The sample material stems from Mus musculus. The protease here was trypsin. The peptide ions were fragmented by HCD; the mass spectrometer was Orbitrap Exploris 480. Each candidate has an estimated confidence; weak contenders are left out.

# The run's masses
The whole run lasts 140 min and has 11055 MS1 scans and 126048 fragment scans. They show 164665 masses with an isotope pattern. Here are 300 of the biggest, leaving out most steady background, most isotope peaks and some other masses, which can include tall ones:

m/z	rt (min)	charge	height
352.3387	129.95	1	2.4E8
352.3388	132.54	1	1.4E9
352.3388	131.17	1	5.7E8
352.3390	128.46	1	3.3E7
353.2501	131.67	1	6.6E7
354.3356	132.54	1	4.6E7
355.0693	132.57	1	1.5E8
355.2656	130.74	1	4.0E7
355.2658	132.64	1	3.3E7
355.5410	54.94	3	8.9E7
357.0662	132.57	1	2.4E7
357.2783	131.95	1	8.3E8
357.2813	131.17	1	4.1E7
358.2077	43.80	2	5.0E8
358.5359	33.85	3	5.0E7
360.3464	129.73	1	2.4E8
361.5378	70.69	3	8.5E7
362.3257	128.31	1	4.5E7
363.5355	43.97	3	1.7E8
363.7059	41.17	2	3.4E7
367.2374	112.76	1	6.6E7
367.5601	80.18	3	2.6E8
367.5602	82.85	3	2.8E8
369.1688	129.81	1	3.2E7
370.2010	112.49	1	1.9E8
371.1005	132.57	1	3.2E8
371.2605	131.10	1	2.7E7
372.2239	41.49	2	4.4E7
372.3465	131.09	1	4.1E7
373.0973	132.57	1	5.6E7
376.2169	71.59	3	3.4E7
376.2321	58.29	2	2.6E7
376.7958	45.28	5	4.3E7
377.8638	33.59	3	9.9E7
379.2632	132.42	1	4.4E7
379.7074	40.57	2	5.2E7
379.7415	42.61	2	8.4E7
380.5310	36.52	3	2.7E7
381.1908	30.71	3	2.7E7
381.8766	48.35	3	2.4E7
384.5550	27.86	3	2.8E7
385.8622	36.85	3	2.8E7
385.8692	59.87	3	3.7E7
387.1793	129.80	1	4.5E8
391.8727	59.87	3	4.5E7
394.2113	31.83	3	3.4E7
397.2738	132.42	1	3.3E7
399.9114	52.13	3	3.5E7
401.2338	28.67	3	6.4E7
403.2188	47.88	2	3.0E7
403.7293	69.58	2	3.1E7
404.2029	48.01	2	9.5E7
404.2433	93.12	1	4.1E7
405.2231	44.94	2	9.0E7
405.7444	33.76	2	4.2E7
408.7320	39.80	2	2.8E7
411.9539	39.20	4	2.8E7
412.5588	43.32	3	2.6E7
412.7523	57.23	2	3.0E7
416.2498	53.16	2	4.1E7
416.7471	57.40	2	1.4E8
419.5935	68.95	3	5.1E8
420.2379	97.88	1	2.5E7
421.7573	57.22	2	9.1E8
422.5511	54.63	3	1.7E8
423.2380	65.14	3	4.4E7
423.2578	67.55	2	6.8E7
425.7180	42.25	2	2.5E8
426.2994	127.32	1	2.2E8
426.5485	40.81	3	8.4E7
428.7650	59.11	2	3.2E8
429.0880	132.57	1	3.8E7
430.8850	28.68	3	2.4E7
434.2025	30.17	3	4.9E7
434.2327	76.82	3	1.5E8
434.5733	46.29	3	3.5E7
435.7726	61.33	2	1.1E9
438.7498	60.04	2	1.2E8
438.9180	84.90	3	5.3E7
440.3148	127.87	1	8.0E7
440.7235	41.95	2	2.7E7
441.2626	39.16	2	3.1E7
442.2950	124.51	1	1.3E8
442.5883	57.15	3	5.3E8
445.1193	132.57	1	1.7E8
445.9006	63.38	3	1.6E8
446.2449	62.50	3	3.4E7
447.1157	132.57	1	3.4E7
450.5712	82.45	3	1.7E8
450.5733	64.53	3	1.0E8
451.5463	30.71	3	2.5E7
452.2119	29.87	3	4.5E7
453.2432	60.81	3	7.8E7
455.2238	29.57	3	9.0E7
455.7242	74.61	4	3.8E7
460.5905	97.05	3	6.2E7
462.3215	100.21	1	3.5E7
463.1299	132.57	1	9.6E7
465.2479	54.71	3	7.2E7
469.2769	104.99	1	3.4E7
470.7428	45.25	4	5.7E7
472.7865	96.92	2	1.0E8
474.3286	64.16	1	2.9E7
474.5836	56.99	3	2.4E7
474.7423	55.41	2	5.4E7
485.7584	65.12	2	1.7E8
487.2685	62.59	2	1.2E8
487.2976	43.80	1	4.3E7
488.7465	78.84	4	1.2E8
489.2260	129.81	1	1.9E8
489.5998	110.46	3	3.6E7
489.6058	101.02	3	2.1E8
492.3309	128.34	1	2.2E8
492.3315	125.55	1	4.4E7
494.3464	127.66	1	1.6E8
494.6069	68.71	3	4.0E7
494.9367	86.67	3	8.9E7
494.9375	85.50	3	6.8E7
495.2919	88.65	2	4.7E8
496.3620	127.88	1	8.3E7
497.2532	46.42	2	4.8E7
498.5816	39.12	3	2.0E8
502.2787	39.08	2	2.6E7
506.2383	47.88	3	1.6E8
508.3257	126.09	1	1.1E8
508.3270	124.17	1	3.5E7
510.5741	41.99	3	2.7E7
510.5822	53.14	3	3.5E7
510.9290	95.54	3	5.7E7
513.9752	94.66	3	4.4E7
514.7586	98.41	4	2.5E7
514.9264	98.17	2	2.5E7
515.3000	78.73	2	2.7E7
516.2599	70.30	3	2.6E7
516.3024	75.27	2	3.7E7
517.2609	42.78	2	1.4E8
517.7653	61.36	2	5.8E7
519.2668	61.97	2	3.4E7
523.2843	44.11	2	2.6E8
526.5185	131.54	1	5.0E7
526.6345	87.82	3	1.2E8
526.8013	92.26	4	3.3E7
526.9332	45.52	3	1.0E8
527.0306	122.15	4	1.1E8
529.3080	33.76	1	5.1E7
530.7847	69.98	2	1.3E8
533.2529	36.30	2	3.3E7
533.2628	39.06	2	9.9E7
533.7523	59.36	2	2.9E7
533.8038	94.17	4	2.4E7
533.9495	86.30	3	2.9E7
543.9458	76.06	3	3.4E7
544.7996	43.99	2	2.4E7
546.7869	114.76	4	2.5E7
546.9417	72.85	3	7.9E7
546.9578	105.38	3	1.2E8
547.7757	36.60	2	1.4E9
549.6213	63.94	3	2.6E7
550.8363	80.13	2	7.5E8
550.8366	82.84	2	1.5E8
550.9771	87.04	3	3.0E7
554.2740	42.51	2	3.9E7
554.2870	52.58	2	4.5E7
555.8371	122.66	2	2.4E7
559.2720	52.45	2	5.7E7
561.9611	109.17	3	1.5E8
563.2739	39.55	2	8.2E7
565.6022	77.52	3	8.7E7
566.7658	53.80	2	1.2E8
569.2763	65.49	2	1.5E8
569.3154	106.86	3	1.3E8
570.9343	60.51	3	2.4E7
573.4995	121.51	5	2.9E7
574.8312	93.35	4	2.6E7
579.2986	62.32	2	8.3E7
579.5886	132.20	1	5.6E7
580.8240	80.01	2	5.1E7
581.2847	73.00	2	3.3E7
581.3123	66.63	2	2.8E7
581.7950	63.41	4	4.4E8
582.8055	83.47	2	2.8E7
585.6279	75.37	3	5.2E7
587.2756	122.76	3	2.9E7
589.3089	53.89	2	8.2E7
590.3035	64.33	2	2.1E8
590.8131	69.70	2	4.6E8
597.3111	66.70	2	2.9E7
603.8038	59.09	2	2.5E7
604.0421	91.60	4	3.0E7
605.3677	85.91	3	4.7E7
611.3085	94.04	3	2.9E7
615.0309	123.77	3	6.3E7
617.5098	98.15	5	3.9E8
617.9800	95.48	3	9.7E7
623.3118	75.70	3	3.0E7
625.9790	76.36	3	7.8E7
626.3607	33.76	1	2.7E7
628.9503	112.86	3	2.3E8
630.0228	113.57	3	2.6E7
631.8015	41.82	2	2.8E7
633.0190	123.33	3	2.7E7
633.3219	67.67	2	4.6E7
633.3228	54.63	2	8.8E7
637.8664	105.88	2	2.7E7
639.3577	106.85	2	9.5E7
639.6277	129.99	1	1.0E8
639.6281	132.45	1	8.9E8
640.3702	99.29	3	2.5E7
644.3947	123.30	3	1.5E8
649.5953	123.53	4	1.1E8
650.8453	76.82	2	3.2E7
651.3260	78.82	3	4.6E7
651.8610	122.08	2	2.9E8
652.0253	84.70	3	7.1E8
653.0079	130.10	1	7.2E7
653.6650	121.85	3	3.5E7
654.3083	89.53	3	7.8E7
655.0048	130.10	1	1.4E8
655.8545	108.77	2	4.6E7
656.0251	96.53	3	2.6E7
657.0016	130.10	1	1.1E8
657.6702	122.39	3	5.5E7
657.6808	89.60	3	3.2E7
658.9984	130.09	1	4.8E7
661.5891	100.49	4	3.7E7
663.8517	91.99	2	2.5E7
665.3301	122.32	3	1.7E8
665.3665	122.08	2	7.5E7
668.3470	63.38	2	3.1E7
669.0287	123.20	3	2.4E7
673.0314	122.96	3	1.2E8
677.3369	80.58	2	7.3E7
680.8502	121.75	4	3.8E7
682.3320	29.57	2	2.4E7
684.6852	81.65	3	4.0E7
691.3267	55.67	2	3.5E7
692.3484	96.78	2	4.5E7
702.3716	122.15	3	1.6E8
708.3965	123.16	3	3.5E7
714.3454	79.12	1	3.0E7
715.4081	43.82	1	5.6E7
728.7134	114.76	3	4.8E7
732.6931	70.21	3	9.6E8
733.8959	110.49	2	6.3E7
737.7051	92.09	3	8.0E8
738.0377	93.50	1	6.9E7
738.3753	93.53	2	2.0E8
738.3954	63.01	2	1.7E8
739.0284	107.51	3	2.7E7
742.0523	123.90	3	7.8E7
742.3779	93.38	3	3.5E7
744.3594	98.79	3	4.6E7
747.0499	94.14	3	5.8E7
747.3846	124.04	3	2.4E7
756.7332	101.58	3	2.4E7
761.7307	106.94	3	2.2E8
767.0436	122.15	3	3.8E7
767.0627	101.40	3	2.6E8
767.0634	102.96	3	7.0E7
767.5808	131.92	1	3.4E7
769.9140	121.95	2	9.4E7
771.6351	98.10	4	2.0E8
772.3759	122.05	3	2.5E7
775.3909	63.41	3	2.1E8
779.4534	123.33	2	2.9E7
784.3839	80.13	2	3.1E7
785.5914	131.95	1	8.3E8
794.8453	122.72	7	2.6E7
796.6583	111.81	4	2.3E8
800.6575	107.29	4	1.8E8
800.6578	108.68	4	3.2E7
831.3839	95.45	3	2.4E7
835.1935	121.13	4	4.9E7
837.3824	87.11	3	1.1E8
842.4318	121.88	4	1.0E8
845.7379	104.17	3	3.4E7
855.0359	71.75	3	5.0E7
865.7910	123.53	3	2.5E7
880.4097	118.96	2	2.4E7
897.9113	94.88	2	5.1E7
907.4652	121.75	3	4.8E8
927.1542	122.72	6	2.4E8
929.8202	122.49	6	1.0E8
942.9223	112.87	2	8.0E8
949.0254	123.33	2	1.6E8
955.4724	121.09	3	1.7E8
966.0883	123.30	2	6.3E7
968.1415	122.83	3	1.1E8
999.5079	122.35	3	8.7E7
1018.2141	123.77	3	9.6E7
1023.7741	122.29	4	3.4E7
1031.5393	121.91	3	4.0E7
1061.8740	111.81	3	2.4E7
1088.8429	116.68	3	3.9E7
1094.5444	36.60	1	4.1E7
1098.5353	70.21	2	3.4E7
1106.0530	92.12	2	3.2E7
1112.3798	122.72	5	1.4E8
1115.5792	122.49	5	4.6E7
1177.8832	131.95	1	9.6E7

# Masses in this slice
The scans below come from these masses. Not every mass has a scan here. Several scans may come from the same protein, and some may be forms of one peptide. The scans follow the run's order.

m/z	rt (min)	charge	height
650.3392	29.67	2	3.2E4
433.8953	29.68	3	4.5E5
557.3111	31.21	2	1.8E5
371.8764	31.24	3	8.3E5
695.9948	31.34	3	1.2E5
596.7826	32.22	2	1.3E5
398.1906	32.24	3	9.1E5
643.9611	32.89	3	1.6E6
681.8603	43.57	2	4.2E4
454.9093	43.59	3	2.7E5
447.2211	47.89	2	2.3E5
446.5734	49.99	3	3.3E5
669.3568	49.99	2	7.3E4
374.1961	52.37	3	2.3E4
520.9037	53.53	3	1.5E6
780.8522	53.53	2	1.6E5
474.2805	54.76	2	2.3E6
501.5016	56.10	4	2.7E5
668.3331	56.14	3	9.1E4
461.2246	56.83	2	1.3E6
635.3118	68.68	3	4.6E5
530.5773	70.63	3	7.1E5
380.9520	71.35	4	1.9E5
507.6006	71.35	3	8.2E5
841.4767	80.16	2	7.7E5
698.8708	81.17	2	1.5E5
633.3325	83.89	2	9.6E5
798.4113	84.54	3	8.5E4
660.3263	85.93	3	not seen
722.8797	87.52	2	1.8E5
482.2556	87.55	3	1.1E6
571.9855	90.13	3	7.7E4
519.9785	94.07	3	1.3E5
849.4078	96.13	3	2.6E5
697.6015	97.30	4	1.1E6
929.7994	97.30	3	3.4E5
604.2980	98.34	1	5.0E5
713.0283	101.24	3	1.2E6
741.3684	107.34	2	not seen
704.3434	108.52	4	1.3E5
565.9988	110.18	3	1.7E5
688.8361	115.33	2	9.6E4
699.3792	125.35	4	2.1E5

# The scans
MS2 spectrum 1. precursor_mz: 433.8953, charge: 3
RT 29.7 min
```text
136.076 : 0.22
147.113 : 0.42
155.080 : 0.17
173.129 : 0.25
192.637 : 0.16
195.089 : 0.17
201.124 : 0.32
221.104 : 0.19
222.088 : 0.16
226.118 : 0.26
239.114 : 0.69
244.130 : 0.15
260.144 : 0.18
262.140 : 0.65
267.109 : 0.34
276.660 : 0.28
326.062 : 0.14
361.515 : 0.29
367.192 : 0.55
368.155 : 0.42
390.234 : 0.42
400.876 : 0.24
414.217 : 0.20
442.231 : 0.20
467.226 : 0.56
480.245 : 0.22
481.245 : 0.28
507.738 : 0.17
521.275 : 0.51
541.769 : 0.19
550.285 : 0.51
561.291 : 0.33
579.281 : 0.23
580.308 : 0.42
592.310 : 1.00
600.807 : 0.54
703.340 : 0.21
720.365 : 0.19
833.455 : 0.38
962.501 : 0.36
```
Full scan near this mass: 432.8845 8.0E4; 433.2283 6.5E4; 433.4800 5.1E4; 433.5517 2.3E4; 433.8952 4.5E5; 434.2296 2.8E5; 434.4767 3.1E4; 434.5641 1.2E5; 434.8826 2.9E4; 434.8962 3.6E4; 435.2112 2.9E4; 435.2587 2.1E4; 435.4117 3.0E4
Fragment matches: y(1) +K 147.11; y(2) +D 262.14; y(3) +K 390.23; y(4) +M 521.28; y(5) +A 592.31; y(6) +Q 720.37; y(7) +L 833.46; y(8) +E 962.50; y(9)++ +H 550.29; y(9)+++ 367.19; y(10)++ +T 600.81; y(10)+++ 400.88; b(2) +VT 201.12; b(4) +HE 467.23; b(5) +L 580.31; y(2)-H2O 244.13; y(6)-NH3 703.34; y(9)-NH3++ 541.77; a(2) 173.13; internal-TH-H2O 221.10; internal-TH 239.11; internal-MK 260.14; internal-HE 267.11; internal-THE 368.16; internal-ELQA 442.23; internal-THEL 481.25
Suggested sequence: VTHELQAMKDK
Assignment confidence: very high, 99%

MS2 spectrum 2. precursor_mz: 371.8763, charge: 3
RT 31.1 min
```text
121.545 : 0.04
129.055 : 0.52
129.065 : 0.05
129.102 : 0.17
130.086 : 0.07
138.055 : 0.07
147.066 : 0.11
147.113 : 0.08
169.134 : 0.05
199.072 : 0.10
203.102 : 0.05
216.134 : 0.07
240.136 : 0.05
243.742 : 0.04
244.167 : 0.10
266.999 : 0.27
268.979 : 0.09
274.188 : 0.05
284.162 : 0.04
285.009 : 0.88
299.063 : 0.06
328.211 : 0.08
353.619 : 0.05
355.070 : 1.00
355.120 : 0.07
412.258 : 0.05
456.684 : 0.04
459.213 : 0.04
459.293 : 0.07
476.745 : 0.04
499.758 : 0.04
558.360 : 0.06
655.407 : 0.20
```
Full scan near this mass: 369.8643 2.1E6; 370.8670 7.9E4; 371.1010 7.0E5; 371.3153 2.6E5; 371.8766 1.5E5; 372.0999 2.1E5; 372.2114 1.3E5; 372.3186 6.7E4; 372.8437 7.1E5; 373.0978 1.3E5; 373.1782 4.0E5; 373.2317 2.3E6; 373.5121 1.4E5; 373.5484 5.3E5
Fragment matches: y(1) +K 147.11; y(2) +P 244.17; y(4) +SK 459.29; y(5) +V 558.36; y(6) +P 655.41; y(6)++ 328.21; b(4) 459.21; y(1)-H2O 129.10; y(1)-NH3 130.09
Suggested sequence: IDTEPVSKPK
Assignment confidence: high, 90%

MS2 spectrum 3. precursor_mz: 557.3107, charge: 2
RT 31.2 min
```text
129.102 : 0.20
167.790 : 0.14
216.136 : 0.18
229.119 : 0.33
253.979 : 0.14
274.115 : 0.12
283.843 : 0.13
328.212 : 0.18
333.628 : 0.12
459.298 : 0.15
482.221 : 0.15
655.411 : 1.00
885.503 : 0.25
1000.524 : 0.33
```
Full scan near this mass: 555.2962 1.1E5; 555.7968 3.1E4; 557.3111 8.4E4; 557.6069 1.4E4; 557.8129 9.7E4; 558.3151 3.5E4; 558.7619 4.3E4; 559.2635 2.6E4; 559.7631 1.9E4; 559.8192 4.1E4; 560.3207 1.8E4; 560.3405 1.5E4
The same neutral mass as scan 2, at another charge and at about the same time. The peaks in common include that scan's y(4), y(6) and y(6)++.
Fragment matches: y(4) 459.30; y(6) +PV 655.41; y(6)++ 328.21; y(8) +TE 885.50; y(9) +D 1000.52; b(2) +ID 229.12; y(1)-H2O 129.10; internal-SK 216.14
Suggested sequence: IDTEPVSKPK
Assignment confidence: high, 90%

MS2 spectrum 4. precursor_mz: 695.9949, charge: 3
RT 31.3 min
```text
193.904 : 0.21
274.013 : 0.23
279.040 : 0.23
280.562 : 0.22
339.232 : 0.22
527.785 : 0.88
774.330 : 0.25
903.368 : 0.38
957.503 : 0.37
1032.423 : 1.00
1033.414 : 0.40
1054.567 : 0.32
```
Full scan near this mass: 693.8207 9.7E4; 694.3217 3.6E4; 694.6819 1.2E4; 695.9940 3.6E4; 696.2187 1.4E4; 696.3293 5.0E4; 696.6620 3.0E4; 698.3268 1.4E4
Fragment matches: y(9) 957.50; y(10) +P 1054.57; y(10)++ 527.79; b(6) 774.33; b(7) +E 903.37; b(8) +E 1032.42
Suggested sequence: RTEEEEEEPPDAQTAAKR
Assignment confidence: low, 60%

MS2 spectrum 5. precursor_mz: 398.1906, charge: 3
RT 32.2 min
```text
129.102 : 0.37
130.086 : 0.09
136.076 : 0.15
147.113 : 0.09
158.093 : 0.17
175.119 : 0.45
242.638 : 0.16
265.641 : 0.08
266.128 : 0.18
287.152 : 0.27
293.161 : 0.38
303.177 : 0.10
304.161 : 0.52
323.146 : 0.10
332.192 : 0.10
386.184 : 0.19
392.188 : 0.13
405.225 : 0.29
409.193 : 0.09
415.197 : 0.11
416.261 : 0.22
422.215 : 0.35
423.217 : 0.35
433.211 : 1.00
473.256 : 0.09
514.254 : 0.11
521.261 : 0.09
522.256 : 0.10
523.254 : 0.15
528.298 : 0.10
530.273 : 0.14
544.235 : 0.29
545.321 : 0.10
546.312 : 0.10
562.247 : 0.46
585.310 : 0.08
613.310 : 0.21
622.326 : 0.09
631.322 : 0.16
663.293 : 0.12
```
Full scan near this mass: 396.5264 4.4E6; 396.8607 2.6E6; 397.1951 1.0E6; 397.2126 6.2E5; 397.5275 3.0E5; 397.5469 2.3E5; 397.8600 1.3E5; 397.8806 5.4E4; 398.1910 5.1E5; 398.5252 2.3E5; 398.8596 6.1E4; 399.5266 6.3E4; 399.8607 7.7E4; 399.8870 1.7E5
Fragment matches: y(1) +R 175.12; y(2) +E 304.16; y(4) +EE 562.25; y(5) +T 663.29; y(8)++ +REP 523.25; b(4) 530.27; b(4)++ 265.64; b(5) +T 631.32; y(1)-NH3 158.09; y(3)-H2O 415.20; y(4)-H2O 544.24; y(5)-H2O++ 323.15; b(2)-NH3 287.15; b(5)-H2O 613.31; a(3) 405.23; precursor-H2O+++ 392.19
Suggested sequence: FREPTEEER
Assignment confidence: very high, 99%

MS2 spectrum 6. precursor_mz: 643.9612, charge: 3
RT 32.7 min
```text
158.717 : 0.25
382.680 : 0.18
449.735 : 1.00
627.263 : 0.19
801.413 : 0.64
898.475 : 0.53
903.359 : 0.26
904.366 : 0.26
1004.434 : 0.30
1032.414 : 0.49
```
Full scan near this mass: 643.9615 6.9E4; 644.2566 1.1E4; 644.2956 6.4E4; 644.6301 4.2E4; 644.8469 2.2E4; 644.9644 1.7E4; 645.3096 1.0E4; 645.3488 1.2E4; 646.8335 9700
Fragment matches: y(8) 801.41; y(9) +P 898.48; y(9)++ 449.74; b(8) 1032.41
Suggested sequence: RTEEEEEEPPDAQTAAK
Assignment confidence: low, 60%

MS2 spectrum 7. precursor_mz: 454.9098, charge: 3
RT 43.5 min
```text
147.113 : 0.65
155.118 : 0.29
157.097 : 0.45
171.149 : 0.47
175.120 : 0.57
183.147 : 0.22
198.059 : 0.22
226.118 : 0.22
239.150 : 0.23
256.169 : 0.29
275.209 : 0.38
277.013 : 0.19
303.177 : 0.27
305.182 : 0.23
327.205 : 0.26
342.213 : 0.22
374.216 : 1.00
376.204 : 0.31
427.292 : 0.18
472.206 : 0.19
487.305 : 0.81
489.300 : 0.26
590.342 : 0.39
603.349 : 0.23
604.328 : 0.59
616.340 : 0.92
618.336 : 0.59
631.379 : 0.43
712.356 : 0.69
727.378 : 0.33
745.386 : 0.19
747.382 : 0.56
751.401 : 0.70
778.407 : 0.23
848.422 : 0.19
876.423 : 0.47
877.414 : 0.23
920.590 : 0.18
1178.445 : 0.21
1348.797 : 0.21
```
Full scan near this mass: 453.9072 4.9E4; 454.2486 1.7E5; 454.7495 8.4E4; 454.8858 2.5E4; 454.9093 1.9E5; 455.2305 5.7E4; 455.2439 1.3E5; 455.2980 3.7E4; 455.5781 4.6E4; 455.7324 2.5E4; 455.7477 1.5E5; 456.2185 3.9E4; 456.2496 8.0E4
Fragment matches: y(1) +R 175.12; y(2) +Q 303.18; y(3) +A 374.22; y(4) +I 487.31; y(5) +E 616.34; y(6) +E 745.39; b(5) 618.34; b(6) +E 747.38; b(7) +E 876.42; y(6)-H2O 727.38; b(2)-NH3 239.15; a(5) 590.34
Suggested sequence: VRAQYEEIAQR
Assignment confidence: very high, 99%

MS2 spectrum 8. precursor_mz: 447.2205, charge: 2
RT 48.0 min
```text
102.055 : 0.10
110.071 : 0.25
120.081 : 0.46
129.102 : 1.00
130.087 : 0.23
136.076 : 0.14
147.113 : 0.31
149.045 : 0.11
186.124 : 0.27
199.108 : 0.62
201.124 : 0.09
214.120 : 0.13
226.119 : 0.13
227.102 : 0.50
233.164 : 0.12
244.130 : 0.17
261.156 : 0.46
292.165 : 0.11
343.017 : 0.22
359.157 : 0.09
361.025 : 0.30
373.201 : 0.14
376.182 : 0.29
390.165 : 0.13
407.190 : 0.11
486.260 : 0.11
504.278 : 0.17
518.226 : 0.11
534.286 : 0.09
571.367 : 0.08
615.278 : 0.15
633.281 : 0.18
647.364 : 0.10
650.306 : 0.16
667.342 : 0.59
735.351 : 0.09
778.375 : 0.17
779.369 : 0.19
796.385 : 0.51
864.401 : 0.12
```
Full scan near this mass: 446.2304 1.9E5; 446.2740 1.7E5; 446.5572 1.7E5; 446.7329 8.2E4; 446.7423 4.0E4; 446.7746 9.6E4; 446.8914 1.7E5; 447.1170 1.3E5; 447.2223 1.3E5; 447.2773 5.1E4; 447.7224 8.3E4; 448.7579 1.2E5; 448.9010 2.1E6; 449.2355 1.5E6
Fragment matches: y(1) +K 147.11; y(2) +N 261.16; y(3) +D 376.18; y(4) +K 504.28; y(5) +Y 667.34; y(6) +E 796.39; b(2) +PE 227.10; b(3) +Y 390.17; y(1)-H2O 129.10; y(1)-NH3 130.09; y(2)-NH3 244.13; y(3)-NH3 359.16; y(6)-H2O 778.38; b(5)-H2O 615.28; a(2) 199.11; internal-YK 292.17; internal-YKD 407.19; imm. E 102.06; imm. Y 136.08
Suggested sequence: PEYKDNK
Assignment confidence: very high, 99%

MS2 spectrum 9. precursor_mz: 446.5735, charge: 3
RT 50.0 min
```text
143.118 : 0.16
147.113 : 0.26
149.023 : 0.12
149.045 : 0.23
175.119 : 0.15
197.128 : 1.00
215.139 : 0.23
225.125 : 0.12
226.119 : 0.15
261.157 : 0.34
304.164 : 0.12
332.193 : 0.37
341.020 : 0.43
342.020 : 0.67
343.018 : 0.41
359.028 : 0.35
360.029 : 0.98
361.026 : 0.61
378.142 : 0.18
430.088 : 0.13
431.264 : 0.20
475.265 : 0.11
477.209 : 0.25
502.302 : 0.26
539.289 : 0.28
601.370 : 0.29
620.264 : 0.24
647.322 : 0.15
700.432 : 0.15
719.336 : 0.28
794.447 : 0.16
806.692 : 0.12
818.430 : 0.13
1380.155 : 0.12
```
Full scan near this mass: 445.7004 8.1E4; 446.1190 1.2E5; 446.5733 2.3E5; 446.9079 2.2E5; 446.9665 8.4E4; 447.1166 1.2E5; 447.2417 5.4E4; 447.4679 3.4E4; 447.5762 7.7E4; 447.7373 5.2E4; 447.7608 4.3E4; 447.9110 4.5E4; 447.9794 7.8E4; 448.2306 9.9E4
Fragment matches: y(1) +K 147.11; y(2) +N 261.16; y(3) +A 332.19; y(4) +V 431.26; y(5) +A 502.30; y(6) +V 601.37; y(7) +V 700.43; b(10)++ 539.29; y(9)-NH3++ 475.27; b(2)-H2O 225.13; b(5)-H2O 620.26; b(6)-H2O 719.34; a(2) 215.14
Suggested sequence: ELEEHVVAVANK
Assignment confidence: very high, 99%

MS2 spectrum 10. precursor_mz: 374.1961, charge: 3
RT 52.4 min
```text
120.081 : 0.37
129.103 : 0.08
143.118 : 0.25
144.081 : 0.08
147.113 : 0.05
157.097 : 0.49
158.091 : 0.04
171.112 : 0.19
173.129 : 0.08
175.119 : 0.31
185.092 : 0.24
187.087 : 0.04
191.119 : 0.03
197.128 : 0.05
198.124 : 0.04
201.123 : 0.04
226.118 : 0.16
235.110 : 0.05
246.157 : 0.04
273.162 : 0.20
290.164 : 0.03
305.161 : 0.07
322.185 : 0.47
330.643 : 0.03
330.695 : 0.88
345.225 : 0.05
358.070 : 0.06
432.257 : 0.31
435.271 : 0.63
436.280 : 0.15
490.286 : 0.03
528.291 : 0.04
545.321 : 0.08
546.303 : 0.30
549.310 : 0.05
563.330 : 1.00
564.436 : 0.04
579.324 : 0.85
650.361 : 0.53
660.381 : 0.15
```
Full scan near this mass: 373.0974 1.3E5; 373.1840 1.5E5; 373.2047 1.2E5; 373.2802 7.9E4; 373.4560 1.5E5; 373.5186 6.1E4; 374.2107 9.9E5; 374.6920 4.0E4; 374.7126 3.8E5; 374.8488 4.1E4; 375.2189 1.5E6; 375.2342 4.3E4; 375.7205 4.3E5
Fragment matches: y(1) +R 175.12; y(2) +F 322.19; y(5) +VSA 579.32; y(5)++ 290.16; y(6) +A 650.36; y(1)-NH3 158.09; y(2)-NH3 305.16; imm. F 120.08
Suggested sequence: QLDNAVSAFR
Assignment confidence: high, 90%

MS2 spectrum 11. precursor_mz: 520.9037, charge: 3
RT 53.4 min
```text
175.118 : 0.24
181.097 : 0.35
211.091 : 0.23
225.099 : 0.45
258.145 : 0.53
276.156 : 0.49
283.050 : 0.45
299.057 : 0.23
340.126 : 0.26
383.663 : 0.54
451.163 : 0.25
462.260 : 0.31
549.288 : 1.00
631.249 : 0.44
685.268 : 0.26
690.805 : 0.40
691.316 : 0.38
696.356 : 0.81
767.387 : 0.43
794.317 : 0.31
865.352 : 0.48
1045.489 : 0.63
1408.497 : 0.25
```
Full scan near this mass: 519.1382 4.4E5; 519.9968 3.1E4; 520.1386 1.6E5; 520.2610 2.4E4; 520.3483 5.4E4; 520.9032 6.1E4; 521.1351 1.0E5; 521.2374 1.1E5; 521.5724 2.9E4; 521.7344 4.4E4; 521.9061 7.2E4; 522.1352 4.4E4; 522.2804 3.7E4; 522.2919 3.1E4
Fragment matches: y(2) +EK 276.16; y(4) +SV 462.26; y(5) +S 549.29; y(6) +F 696.36; y(7) +A 767.39; y(9) +DY 1045.49; b(5) 631.25; b(6) +Y 794.32; b(7) +A 865.35; y(2)-H2O 258.15; y(12)-NH3++ 690.81; internal-SH 225.10; internal-SHD 340.13
Suggested sequence: YQSHDYAFSSVEK
Assignment confidence: very high, 99%

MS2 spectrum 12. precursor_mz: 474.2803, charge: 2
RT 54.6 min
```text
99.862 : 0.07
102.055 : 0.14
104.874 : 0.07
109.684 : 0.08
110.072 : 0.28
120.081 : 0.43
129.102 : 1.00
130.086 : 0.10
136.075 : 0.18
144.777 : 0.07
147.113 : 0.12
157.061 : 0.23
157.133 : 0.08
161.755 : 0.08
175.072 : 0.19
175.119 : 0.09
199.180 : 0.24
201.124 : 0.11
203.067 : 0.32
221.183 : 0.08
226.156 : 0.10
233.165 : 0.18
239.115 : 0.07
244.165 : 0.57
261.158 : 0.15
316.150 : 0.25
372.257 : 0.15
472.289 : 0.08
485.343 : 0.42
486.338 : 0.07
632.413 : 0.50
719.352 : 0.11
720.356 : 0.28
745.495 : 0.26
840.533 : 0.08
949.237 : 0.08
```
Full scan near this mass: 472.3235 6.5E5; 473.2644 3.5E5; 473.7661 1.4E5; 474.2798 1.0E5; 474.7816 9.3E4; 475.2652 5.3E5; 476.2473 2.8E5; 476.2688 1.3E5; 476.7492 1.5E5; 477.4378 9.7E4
Fragment matches: y(1) +K 147.11; y(2) +P 244.17; y(3) +K 372.26; y(4) +L 485.34; y(5) +F 632.41; y(6) +L 745.50; b(2) +SD 203.07; b(3) +L 316.15; y(1)-H2O 129.10; y(1)-NH3 130.09; y(2)-H2O 226.16; a(2) 175.07; internal-LF-CO 233.17; internal-LF 261.16; imm. F 120.08
Suggested sequence: SDLFLKPK
Assignment confidence: very high, 99%

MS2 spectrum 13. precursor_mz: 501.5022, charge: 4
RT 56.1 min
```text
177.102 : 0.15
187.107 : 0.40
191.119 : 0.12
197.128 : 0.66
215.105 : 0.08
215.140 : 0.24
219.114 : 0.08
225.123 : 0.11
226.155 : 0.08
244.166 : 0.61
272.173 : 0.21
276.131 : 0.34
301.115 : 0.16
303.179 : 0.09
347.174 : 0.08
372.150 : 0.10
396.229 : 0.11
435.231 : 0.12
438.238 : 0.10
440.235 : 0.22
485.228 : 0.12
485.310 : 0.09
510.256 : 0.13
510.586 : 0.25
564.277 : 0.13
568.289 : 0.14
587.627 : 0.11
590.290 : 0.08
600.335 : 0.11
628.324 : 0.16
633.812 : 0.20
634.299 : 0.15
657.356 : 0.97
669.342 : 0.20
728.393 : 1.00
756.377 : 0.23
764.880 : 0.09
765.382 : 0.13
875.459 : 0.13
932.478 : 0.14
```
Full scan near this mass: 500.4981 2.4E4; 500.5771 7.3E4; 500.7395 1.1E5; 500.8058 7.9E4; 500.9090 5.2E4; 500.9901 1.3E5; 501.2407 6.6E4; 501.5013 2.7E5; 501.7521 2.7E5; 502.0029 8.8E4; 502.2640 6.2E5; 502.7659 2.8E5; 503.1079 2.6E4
Fragment matches: y(2) +QR 303.18; y(3) +H 440.24; y(4) +Q 568.29; y(5) +T 669.34; y(6) +S 756.38; y(7)++ +L 435.23; y(9)++ +EE 564.28; y(10)++ +K 628.32; y(14)+++ 587.63; y(12)-H2O++ 764.88; y(12)-NH3++ 765.38; b(2)-H2O 225.12; a(2) 215.14
Suggested sequence: EIDVQYKEELSTQHQR
Assignment confidence: very high, 99%

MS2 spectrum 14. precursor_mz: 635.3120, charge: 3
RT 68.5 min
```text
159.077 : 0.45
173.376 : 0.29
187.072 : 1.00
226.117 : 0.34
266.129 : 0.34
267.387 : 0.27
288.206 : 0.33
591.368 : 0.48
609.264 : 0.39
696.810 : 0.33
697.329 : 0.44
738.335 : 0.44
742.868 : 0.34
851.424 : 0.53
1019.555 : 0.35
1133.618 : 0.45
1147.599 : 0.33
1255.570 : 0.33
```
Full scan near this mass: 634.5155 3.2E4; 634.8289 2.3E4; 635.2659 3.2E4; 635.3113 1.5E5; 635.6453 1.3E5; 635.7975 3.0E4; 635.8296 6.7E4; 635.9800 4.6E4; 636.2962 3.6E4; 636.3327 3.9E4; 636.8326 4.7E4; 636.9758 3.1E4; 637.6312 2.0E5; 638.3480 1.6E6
Fragment matches: y(5) 609.26; y(10) 1255.57; y(11)++ +H 696.81; b(2) +GE 187.07; a(2) 159.08
Suggested sequence: GEVLIHQVQYQEMDSK
Assignment confidence: high, 90%

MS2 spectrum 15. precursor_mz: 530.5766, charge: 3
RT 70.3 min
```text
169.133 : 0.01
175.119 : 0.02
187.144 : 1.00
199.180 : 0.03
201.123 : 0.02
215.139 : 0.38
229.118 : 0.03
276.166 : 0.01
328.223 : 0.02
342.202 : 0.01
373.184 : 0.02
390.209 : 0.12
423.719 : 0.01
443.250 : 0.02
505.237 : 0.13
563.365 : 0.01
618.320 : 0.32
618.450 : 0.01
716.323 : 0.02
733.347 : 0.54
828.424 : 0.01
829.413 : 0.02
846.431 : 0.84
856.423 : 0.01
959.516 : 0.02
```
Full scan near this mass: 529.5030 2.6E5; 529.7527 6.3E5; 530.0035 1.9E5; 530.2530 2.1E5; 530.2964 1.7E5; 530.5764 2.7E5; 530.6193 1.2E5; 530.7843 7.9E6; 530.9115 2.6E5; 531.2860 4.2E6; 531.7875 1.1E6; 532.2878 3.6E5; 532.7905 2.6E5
Fragment matches: y(1) +R 175.12; y(3) +SQ 390.21; y(4) +D 505.24; y(5) +L 618.32; y(6) +D 733.35; y(7) +I 846.43; y(7)++ 423.72; y(3)-NH3 373.18; y(6)-NH3 716.32; y(7)-H2O 828.42; internal-ID-CO 201.12; internal-ID 229.12; internal-IDL 342.20
Suggested sequence: QEEDGANIDLDSQR
Assignment confidence: high, 90%

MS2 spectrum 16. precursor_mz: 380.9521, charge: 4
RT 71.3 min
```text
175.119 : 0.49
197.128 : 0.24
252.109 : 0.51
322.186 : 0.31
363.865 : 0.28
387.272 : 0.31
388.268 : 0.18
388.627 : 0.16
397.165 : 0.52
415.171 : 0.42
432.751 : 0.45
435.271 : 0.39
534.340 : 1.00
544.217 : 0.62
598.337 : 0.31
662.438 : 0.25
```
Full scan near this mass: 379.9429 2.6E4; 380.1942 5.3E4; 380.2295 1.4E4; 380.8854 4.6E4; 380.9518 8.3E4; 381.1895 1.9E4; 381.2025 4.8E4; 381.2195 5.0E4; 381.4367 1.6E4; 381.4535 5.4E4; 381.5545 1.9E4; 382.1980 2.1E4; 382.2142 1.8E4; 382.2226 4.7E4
Fragment matches: y(1) +R 175.12; y(3) +LV 387.27; y(4) +F 534.34; y(5) +K 662.44; y(7)++ +SD 432.75; b(2) +HN 252.11; b(3) +Y 415.17; b(4) +E 544.22; b(3)-H2O 397.17
Suggested sequence: HNYEISDKFLVR
Assignment confidence: very high, 99%

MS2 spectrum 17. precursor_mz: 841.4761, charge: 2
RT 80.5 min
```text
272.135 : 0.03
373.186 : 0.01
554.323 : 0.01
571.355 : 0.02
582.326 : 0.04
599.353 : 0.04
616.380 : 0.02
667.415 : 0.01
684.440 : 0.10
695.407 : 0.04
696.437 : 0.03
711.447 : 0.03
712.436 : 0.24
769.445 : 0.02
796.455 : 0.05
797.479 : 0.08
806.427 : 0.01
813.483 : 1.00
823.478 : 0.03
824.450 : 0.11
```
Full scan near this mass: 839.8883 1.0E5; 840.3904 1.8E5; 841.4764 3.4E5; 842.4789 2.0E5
Fragment matches: y(5) 616.38; b(4) 373.19; y(5)-NH3 599.35; y(14)-H2O++ 796.46
Suggested sequence: APGFVPGPWRLATRR isolated at M+1
Assignment confidence: very low, 30%
Next best: RALSTWGPVPYLPPK - very low, 15%
More than one peptide fits the precursor and some of the fragments.

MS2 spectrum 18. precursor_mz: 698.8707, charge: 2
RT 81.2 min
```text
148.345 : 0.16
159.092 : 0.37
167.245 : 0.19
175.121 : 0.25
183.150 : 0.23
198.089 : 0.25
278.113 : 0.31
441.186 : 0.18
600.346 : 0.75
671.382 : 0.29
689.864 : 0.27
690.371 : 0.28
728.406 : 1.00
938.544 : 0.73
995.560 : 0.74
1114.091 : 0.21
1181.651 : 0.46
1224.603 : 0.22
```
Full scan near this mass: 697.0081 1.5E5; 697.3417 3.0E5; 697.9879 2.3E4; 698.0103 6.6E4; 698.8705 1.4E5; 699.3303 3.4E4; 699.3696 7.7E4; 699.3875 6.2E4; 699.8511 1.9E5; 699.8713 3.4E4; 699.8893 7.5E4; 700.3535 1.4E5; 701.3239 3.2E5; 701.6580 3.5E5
Fragment matches: y(1) +R 175.12; y(5) 600.35; y(6) +A 671.38; y(7) +G 728.41; y(9) +PL 938.54; y(10) +G 995.56; y(11) +W 1181.65; b(2)-H2O 198.09; b(4)-H2O 441.19; precursor-H2O++ 689.86; imm. W 159.09; precursor-H2O++ isotope 690.37
Suggested sequence: QSWGPLGAPTQVR
Assignment confidence: very high, 99%

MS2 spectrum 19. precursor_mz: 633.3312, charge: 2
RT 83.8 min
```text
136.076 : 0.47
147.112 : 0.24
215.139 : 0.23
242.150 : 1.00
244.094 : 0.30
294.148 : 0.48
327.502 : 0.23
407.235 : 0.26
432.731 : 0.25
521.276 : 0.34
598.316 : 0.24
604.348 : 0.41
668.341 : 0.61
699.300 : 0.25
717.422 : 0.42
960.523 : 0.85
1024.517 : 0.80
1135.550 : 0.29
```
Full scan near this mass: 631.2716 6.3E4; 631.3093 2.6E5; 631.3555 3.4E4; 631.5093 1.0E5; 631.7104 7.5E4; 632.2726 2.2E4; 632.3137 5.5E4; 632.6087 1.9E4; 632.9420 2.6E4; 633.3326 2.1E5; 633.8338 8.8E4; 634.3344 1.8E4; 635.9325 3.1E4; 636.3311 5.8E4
Fragment matches: y(1) +K 147.11; y(2) +M(ox) 294.15; y(3) +L 407.24; y(4) +N 521.28; y(5) +F 668.34; y(8) +DQI 1024.52; b(2) +LQ 242.15; b(5) +DQI 598.32; y(5)-CH4SO 604.35; y(9)-NH3 1135.55; internal-QD 244.09
Suggested sequence: LQDQIFNLM(ox)K
Assignment confidence: very high, 99%

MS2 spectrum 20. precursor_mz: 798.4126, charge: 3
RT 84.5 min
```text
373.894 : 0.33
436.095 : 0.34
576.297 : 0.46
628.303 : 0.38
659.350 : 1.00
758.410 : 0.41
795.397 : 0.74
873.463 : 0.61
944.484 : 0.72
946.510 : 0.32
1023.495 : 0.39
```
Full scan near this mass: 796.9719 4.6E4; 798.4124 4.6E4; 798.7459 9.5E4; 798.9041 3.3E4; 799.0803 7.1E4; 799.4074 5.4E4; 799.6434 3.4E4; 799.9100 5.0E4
Fragment matches: y(6) 659.35; y(7) +V 758.41; y(9) +AD 944.48; b(5) 628.30; b(10)++ 576.30
Suggested sequence: TFHLEPQVQAAQVADVPATSQR
Assignment confidence: low, 60%

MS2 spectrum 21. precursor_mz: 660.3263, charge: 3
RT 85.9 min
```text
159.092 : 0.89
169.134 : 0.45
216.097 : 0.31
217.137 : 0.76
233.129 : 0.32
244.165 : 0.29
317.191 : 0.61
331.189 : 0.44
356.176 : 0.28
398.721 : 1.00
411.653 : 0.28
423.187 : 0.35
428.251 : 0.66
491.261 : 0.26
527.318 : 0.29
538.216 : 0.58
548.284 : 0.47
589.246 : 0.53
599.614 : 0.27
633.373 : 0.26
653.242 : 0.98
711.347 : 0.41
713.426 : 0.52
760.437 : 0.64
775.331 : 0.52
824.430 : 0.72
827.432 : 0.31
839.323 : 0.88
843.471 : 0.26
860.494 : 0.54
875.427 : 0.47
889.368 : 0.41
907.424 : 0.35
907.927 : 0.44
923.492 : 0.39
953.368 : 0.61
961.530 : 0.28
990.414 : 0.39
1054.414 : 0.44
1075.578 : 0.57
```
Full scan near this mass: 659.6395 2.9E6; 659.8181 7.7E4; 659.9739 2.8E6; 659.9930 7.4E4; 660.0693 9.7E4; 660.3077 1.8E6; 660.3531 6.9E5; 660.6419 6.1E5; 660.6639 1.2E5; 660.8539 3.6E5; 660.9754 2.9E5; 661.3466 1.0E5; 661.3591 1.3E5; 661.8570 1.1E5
Fragment matches: y(5) 633.37; y(5)++ 317.19; y(7) +QV 860.49; b(8) 875.43; y(7)-NH3 843.47
Suggested sequence: DIFLDDGVDEQVLMELK
Assignment confidence: very low, 30%
Likely also present: IMNTFSVVPSPK, charge 2, m/z 660.35; its peaks: y(2) 244.17; y(4) 428.25; y(5) 527.32; y(9) 961.53; y(10) 1075.58

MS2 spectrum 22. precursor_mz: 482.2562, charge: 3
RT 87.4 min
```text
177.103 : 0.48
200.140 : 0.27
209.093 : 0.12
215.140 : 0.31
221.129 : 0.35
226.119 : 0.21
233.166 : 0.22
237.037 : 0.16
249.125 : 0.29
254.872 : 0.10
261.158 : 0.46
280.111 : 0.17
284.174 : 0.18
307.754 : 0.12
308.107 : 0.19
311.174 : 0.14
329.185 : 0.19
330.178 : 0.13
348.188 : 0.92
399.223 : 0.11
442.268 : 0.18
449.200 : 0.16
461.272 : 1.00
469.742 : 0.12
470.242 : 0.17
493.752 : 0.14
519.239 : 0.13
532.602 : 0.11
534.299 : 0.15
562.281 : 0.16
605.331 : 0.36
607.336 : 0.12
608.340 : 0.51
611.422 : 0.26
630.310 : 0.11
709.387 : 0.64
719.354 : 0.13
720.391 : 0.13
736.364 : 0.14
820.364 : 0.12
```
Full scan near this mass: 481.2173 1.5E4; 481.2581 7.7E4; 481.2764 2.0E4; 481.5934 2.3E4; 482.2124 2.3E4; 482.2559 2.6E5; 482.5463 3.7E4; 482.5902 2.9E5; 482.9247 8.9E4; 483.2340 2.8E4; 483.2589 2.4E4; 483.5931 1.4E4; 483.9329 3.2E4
Fragment matches: y(2) +NK 261.16; y(3) +S 348.19; y(4) +L 461.27; y(5) +F 608.34; y(6) +T 709.39; b(2) +AK 200.14; b(3) +E 329.19; b(4) +I 442.27; b(5) +Y 605.33; b(6) +M 736.36; y(3)-H2O 330.18; b(3)-H2O 311.17; b(6)-NH3 719.35; internal-TF-CO 221.13; internal-TF 249.13
Suggested sequence: AKEIYMTFLSNK
Assignment confidence: very high, 99%

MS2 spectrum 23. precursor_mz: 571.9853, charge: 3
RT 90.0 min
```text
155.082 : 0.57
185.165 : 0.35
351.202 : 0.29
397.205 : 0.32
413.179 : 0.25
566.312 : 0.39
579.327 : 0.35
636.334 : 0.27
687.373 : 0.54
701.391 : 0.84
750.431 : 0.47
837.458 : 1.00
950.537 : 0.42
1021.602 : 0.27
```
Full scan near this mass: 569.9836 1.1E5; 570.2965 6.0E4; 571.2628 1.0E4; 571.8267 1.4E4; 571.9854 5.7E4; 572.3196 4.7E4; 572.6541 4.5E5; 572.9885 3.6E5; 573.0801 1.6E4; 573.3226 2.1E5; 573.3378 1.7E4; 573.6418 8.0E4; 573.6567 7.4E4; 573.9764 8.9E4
Fragment matches: y(6) 701.39; y(6)++ 351.20; y(10)++ 579.33; y(12)++ +SE 687.37; precursor-NH3+++ 566.31
Suggested sequence: QLVSELETLPKDVSR
Assignment confidence: low, 60%

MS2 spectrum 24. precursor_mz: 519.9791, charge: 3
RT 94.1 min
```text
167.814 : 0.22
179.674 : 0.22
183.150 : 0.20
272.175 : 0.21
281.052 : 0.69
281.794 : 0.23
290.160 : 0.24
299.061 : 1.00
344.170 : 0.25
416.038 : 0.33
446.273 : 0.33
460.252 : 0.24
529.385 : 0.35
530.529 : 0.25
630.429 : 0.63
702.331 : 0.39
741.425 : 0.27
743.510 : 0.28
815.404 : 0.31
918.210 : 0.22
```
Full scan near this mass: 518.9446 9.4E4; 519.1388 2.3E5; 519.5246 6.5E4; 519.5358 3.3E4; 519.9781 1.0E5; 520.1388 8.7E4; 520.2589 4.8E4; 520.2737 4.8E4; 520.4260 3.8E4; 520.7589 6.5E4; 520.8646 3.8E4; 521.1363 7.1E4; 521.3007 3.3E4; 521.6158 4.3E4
Fragment matches: y(4) 529.39; y(5) +T 630.43; y(6) +L 743.51; b(6) 702.33; b(7) +I 815.40
Suggested sequence: KEVSEEILTILRK
Assignment confidence: high, 90%

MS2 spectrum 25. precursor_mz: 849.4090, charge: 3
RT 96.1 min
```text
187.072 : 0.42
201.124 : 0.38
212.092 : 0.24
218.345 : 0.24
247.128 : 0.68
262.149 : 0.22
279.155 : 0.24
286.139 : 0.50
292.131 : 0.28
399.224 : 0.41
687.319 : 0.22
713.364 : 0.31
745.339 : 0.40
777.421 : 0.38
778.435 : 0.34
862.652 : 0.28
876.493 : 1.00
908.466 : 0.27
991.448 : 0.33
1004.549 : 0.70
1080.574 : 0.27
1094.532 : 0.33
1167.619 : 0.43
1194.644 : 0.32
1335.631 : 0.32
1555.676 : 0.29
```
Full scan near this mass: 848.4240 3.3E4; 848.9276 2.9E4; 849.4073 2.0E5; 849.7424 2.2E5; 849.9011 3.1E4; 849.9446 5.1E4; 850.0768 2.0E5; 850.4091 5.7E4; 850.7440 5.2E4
Fragment matches: y(2) +DL 247.13; y(9) 991.45; b(2) +GE 187.07; b(3) +V 286.14; b(4) +L 399.22; b(7) +IHQ 777.42; b(8) +V 876.49; b(9) +Q 1004.55; b(10) +Y 1167.62; internal-QY 292.13
Suggested sequence: GEVLIHQVQYQEMDSKADDLDL
Assignment confidence: high, 90%

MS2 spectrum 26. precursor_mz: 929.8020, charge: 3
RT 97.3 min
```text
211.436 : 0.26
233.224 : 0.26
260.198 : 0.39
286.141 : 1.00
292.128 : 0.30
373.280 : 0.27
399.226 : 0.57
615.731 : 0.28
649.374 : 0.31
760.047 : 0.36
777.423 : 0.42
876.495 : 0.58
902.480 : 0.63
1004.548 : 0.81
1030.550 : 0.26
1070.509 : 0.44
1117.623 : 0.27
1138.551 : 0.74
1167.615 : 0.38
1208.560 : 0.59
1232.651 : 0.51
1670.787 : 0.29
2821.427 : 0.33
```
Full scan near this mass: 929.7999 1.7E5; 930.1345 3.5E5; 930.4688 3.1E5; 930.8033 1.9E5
Compared with scan 25, the neutral mass is about 241.18 Da heavier. The peaks in common include that scan's b(3), b(4), b(7), b(8), b(9) and b(10). Moved by the same mass: that scan's y(9) to 1232.65 (y(11) here).
Fragment matches: y(2) +LK 260.20; y(3) +L 373.28; y(8) 902.48; y(10) +SK 1117.62; y(11) +D 1232.65; y(19)++ 1138.55; b(3) +GEV 286.14; b(4) +L 399.23; b(6) +IH 649.37; b(7) +Q 777.42; b(8) +V 876.50; b(9) +Q 1004.55; b(10) +Y 1167.62; b(14) 1670.79; internal-QY 292.13
Suggested sequence: GEVLIHQVQYQEMDSKADDLDLLK
Assignment confidence: very high, 99%

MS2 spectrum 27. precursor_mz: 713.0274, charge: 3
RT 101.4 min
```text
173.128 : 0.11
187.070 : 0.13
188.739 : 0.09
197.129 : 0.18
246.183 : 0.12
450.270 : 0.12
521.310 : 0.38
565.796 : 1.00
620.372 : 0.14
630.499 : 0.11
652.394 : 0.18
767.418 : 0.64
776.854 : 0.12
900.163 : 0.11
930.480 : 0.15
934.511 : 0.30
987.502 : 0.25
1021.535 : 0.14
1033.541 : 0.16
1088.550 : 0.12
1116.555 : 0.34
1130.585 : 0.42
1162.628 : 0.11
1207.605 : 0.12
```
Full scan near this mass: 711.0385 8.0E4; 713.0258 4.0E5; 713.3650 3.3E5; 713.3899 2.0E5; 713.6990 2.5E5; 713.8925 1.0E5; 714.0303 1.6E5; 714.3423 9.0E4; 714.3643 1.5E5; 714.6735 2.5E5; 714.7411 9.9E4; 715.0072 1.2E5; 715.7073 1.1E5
Fragment matches: y(2) +VK 246.18; y(3)++ +F 197.13; y(4) +G 450.27; y(5) +A 521.31; y(6) +V 620.37; y(9) +GEQ 934.51; y(10) +S 1021.54; y(12) +GE 1207.61; b(5) 652.39; b(6) +D 767.42; b(7) +Y 930.48; b(8) +G 987.50; b(9) +E 1116.56; a(9) 1088.55; internal-GE 187.07
Suggested sequence: RPWLVDYGESGEQVAGFVK
Assignment confidence: very high, 99%

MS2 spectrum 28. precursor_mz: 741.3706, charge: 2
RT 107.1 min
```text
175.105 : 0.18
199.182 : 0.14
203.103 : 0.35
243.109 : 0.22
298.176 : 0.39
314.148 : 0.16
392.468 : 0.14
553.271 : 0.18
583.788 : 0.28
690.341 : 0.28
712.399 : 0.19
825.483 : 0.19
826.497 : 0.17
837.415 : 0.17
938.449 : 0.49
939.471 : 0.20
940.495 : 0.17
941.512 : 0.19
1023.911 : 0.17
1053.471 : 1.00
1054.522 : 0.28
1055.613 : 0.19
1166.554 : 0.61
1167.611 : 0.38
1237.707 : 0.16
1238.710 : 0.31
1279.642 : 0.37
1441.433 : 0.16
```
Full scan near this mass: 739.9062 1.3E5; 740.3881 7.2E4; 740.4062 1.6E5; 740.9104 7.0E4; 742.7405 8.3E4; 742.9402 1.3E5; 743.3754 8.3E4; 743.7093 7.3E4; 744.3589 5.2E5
Fragment matches: y(4) 553.27; y(5) +H 690.34; y(6) +F 837.42; y(7) +T 938.45; y(8) +D 1053.47; y(9) +I 1166.55; y(9)++ 583.79; y(10) +I 1279.64; b(2) +TT 203.10; b(3)-H2O 298.18; a(2) 175.11
Suggested sequence: TTIIDTFHQYSR
Assignment confidence: very high, 99%

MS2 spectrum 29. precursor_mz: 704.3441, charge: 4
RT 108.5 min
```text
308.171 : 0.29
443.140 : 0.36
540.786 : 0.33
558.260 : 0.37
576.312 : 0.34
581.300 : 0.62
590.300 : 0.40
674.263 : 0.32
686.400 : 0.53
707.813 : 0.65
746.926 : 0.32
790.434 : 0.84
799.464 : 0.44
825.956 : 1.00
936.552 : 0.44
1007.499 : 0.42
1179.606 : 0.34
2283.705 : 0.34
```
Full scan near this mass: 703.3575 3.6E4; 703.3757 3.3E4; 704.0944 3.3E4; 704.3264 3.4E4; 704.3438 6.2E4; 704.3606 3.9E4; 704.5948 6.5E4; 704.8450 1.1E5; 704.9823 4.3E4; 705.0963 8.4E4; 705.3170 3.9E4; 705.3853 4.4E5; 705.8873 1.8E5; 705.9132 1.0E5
Fragment matches: y(6) 686.40; y(7) +L 799.46; y(8) +H 936.55; y(13)++ 746.93; y(14)++ +S 790.43; y(15)++ +A 825.96; b(6) 674.26; b(4)-H2O 443.14
Suggested sequence: ETDDVNFDDIASSENLLHLTANRPK
Assignment confidence: high, 90%

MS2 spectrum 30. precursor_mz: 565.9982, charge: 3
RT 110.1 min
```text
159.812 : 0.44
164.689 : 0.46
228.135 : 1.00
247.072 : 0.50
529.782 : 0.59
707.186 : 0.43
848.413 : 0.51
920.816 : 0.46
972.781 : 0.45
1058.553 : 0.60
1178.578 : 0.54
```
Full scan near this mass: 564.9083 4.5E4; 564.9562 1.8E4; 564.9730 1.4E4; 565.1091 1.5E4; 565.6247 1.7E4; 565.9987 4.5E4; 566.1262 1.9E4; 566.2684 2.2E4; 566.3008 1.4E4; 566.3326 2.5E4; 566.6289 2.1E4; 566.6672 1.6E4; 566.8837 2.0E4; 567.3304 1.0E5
Fragment matches: y(7) 848.41; y(9) +PI 1058.55; y(9)++ 529.78; b(2) +LN 228.14
Suggested sequence: LNILLAPIYSVQHSK
Assignment confidence: low, 60%

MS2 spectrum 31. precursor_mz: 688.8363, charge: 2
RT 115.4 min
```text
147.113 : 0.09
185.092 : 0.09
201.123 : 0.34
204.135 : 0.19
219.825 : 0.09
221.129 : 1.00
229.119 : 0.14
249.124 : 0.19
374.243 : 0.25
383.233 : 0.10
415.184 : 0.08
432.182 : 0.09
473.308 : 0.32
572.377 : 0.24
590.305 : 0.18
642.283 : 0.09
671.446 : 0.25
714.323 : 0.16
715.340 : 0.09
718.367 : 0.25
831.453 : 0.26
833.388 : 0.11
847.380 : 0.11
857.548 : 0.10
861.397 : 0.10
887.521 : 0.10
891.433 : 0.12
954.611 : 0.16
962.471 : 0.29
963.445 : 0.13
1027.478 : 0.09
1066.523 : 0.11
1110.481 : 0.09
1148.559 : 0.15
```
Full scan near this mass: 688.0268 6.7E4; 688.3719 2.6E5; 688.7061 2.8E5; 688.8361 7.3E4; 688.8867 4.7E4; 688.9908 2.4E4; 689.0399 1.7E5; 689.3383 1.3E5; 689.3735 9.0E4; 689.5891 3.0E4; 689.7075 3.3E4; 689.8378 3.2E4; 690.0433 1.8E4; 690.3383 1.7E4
Fragment matches: y(5) 590.31; y(6) +Q 718.37; y(7) +L 831.45; y(10) +GEM 1148.56; b(2) +DL 229.12; b(4) +GE 415.18; a(2) 201.12
Suggested sequence: DLGEMLQTWGAR
Assignment confidence: high, 90%
Likely also present: TFYGLHQDFPSVVVVGLGK, charge 3, m/z 688.37; its peaks: y(1) 147.11; y(2) 204.14; b(2) 249.12; y(4) 374.24; y(5) 473.31; y(6) 572.38; y(7) 671.45; y(9) 857.55

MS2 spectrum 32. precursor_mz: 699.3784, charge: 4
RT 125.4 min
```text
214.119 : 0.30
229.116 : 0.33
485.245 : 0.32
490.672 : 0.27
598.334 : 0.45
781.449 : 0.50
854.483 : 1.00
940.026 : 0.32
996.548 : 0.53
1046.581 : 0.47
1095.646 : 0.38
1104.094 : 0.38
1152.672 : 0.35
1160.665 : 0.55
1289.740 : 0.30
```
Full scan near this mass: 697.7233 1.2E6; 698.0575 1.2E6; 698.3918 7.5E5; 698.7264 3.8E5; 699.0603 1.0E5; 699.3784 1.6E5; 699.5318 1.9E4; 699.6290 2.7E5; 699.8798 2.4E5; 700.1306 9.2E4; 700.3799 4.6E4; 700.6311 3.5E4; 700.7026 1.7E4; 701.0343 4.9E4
Fragment matches: y(4) 485.25; y(5) +L 598.33; y(10) 1152.67; y(11) +H 1289.74; y(15)++ 854.48; y(18)++ +NGL 996.55; internal-VN 214.12
Suggested sequence: GISSMLDVNGLFSLAHITQLVLSHNK
Assignment confidence: low, 60%

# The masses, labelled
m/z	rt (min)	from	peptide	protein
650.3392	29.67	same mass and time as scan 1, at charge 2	VTHELQAMKDK	Psmc3
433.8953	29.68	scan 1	VTHELQAMKDK	Psmc3
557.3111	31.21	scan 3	IDTEPVSKPK	Cd2ap
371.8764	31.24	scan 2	IDTEPVSKPK	Cd2ap
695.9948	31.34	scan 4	RTEEEEEEPPDAQTAAKR (uncertain)	Rgs10, if the peptide is right
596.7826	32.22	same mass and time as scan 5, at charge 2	FREPTEEER	Eif4h
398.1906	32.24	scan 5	FREPTEEER	Eif4h
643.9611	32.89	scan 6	RTEEEEEEPPDAQTAAK (uncertain)	Rgs10, if the peptide is right
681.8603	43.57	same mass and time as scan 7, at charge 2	VRAQYEEIAQR	-
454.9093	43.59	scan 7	VRAQYEEIAQR	-
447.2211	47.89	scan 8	PEYKDNK	Ctsa
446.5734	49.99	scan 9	ELEEHVVAVANK	Trappc8
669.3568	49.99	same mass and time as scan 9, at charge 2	ELEEHVVAVANK	Trappc8
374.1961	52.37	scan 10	QLDNAVSAFR	Trappc8
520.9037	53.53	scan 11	YQSHDYAFSSVEK	Pcyox1
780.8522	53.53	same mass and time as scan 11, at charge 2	YQSHDYAFSSVEK	Pcyox1
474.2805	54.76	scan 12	SDLFLKPK	Rgs10
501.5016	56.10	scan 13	EIDVQYKEELSTQHQR	Rnf213
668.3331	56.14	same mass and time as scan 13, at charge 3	EIDVQYKEELSTQHQR	Rnf213
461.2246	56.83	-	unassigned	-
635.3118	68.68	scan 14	GEVLIHQVQYQEMDSK	Cd163
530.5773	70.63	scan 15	QEEDGANIDLDSQR	Psmc3
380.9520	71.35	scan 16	HNYEISDKFLVR	H2-Eb1 (or a close relative)
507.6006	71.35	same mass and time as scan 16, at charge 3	HNYEISDKFLVR	H2-Eb1 (or a close relative)
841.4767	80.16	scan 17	APGFVPGPWRLATRR isolated at M+1 (only a guess)	-
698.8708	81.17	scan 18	QSWGPLGAPTQVR	Ccdc22
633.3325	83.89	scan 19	LQDQIFNLM(ox)K	Rgs10
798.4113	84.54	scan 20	TFHLEPQVQAAQVADVPATSQR (uncertain)	Ccdc22, if the peptide is right
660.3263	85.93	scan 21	DIFLDDGVDEQVLMELK (only a guess)	Gtf2a1, if the peptide is right
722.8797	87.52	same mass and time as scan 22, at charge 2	AKEIYMTFLSNK	Rgs10
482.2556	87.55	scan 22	AKEIYMTFLSNK	Rgs10
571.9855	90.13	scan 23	QLVSELETLPKDVSR (uncertain)	Ccdc22, if the peptide is right
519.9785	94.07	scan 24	KEVSEEILTILRK	Lipo3
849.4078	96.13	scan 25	GEVLIHQVQYQEMDSKADDLDL	Cd163
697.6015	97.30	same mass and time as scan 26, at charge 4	GEVLIHQVQYQEMDSKADDLDLLK	Cd163
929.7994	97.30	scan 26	GEVLIHQVQYQEMDSKADDLDLLK	Cd163
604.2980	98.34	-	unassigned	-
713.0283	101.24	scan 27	RPWLVDYGESGEQVAGFVK	Ctsa
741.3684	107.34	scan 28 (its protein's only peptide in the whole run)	TTIIDTFHQYSR	S100a9 (rests on one peptide)
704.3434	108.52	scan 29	ETDDVNFDDIASSENLLHLTANRPK	Cd2ap
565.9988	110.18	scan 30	LNILLAPIYSVQHSK (uncertain)	Lipo3, if the peptide is right
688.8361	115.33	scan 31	DLGEMLQTWGAR	Ccdc22
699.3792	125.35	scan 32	GISSMLDVNGLFSLAHITQLVLSHNK (uncertain)	Rsu1, if the peptide is right

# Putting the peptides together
- Scans 1 and 15: 2 peptides of 26S proteasome regulatory subunit 6A (Psmc3, O88685). These scans cover residues 65-75 and 107-120 of its 442 residues.
- Scans 2, 3 and 29: 2 peptides of CD2-associated protein (Cd2ap, Q9JLQ0). These scans cover residues 437-446 and 471-495 of its 637 residues.
- Scans 8 and 27: 2 peptides of Lysosomal protective protein (Ctsa, P16675). These scans cover residues 160-166 and 418-436 of its 474 residues.
- Scans 9 and 10: 2 peptides of Trafficking protein particle complex 8 (Trappc8, A0A286YCX6). These scans cover residues 616-625 and 712-723 of its 1437 residues.
- Scans 12, 19 and 22: 3 peptides of Regulator of G-protein signaling 10 (Rgs10, Q9CQE5). These scans cover residues 90-101, 130-139 and 149-156 of its 181 residues. Scans 4 and 6 may belong here too.
- Scans 14, 25 and 26: 3 peptides of Scavenger receptor cysteine-rich type 1 protein M130 (Cd163, Q2VLH6). These scans cover residues 1082-1105 of its 1121 residues.
- Scans 18 and 31: 2 peptides of Coiled-coil domain-containing protein 22 (Ccdc22, Q9JIG7). These scans cover residues 258-282 of its 627 residues. Scans 20 and 23 may belong here too.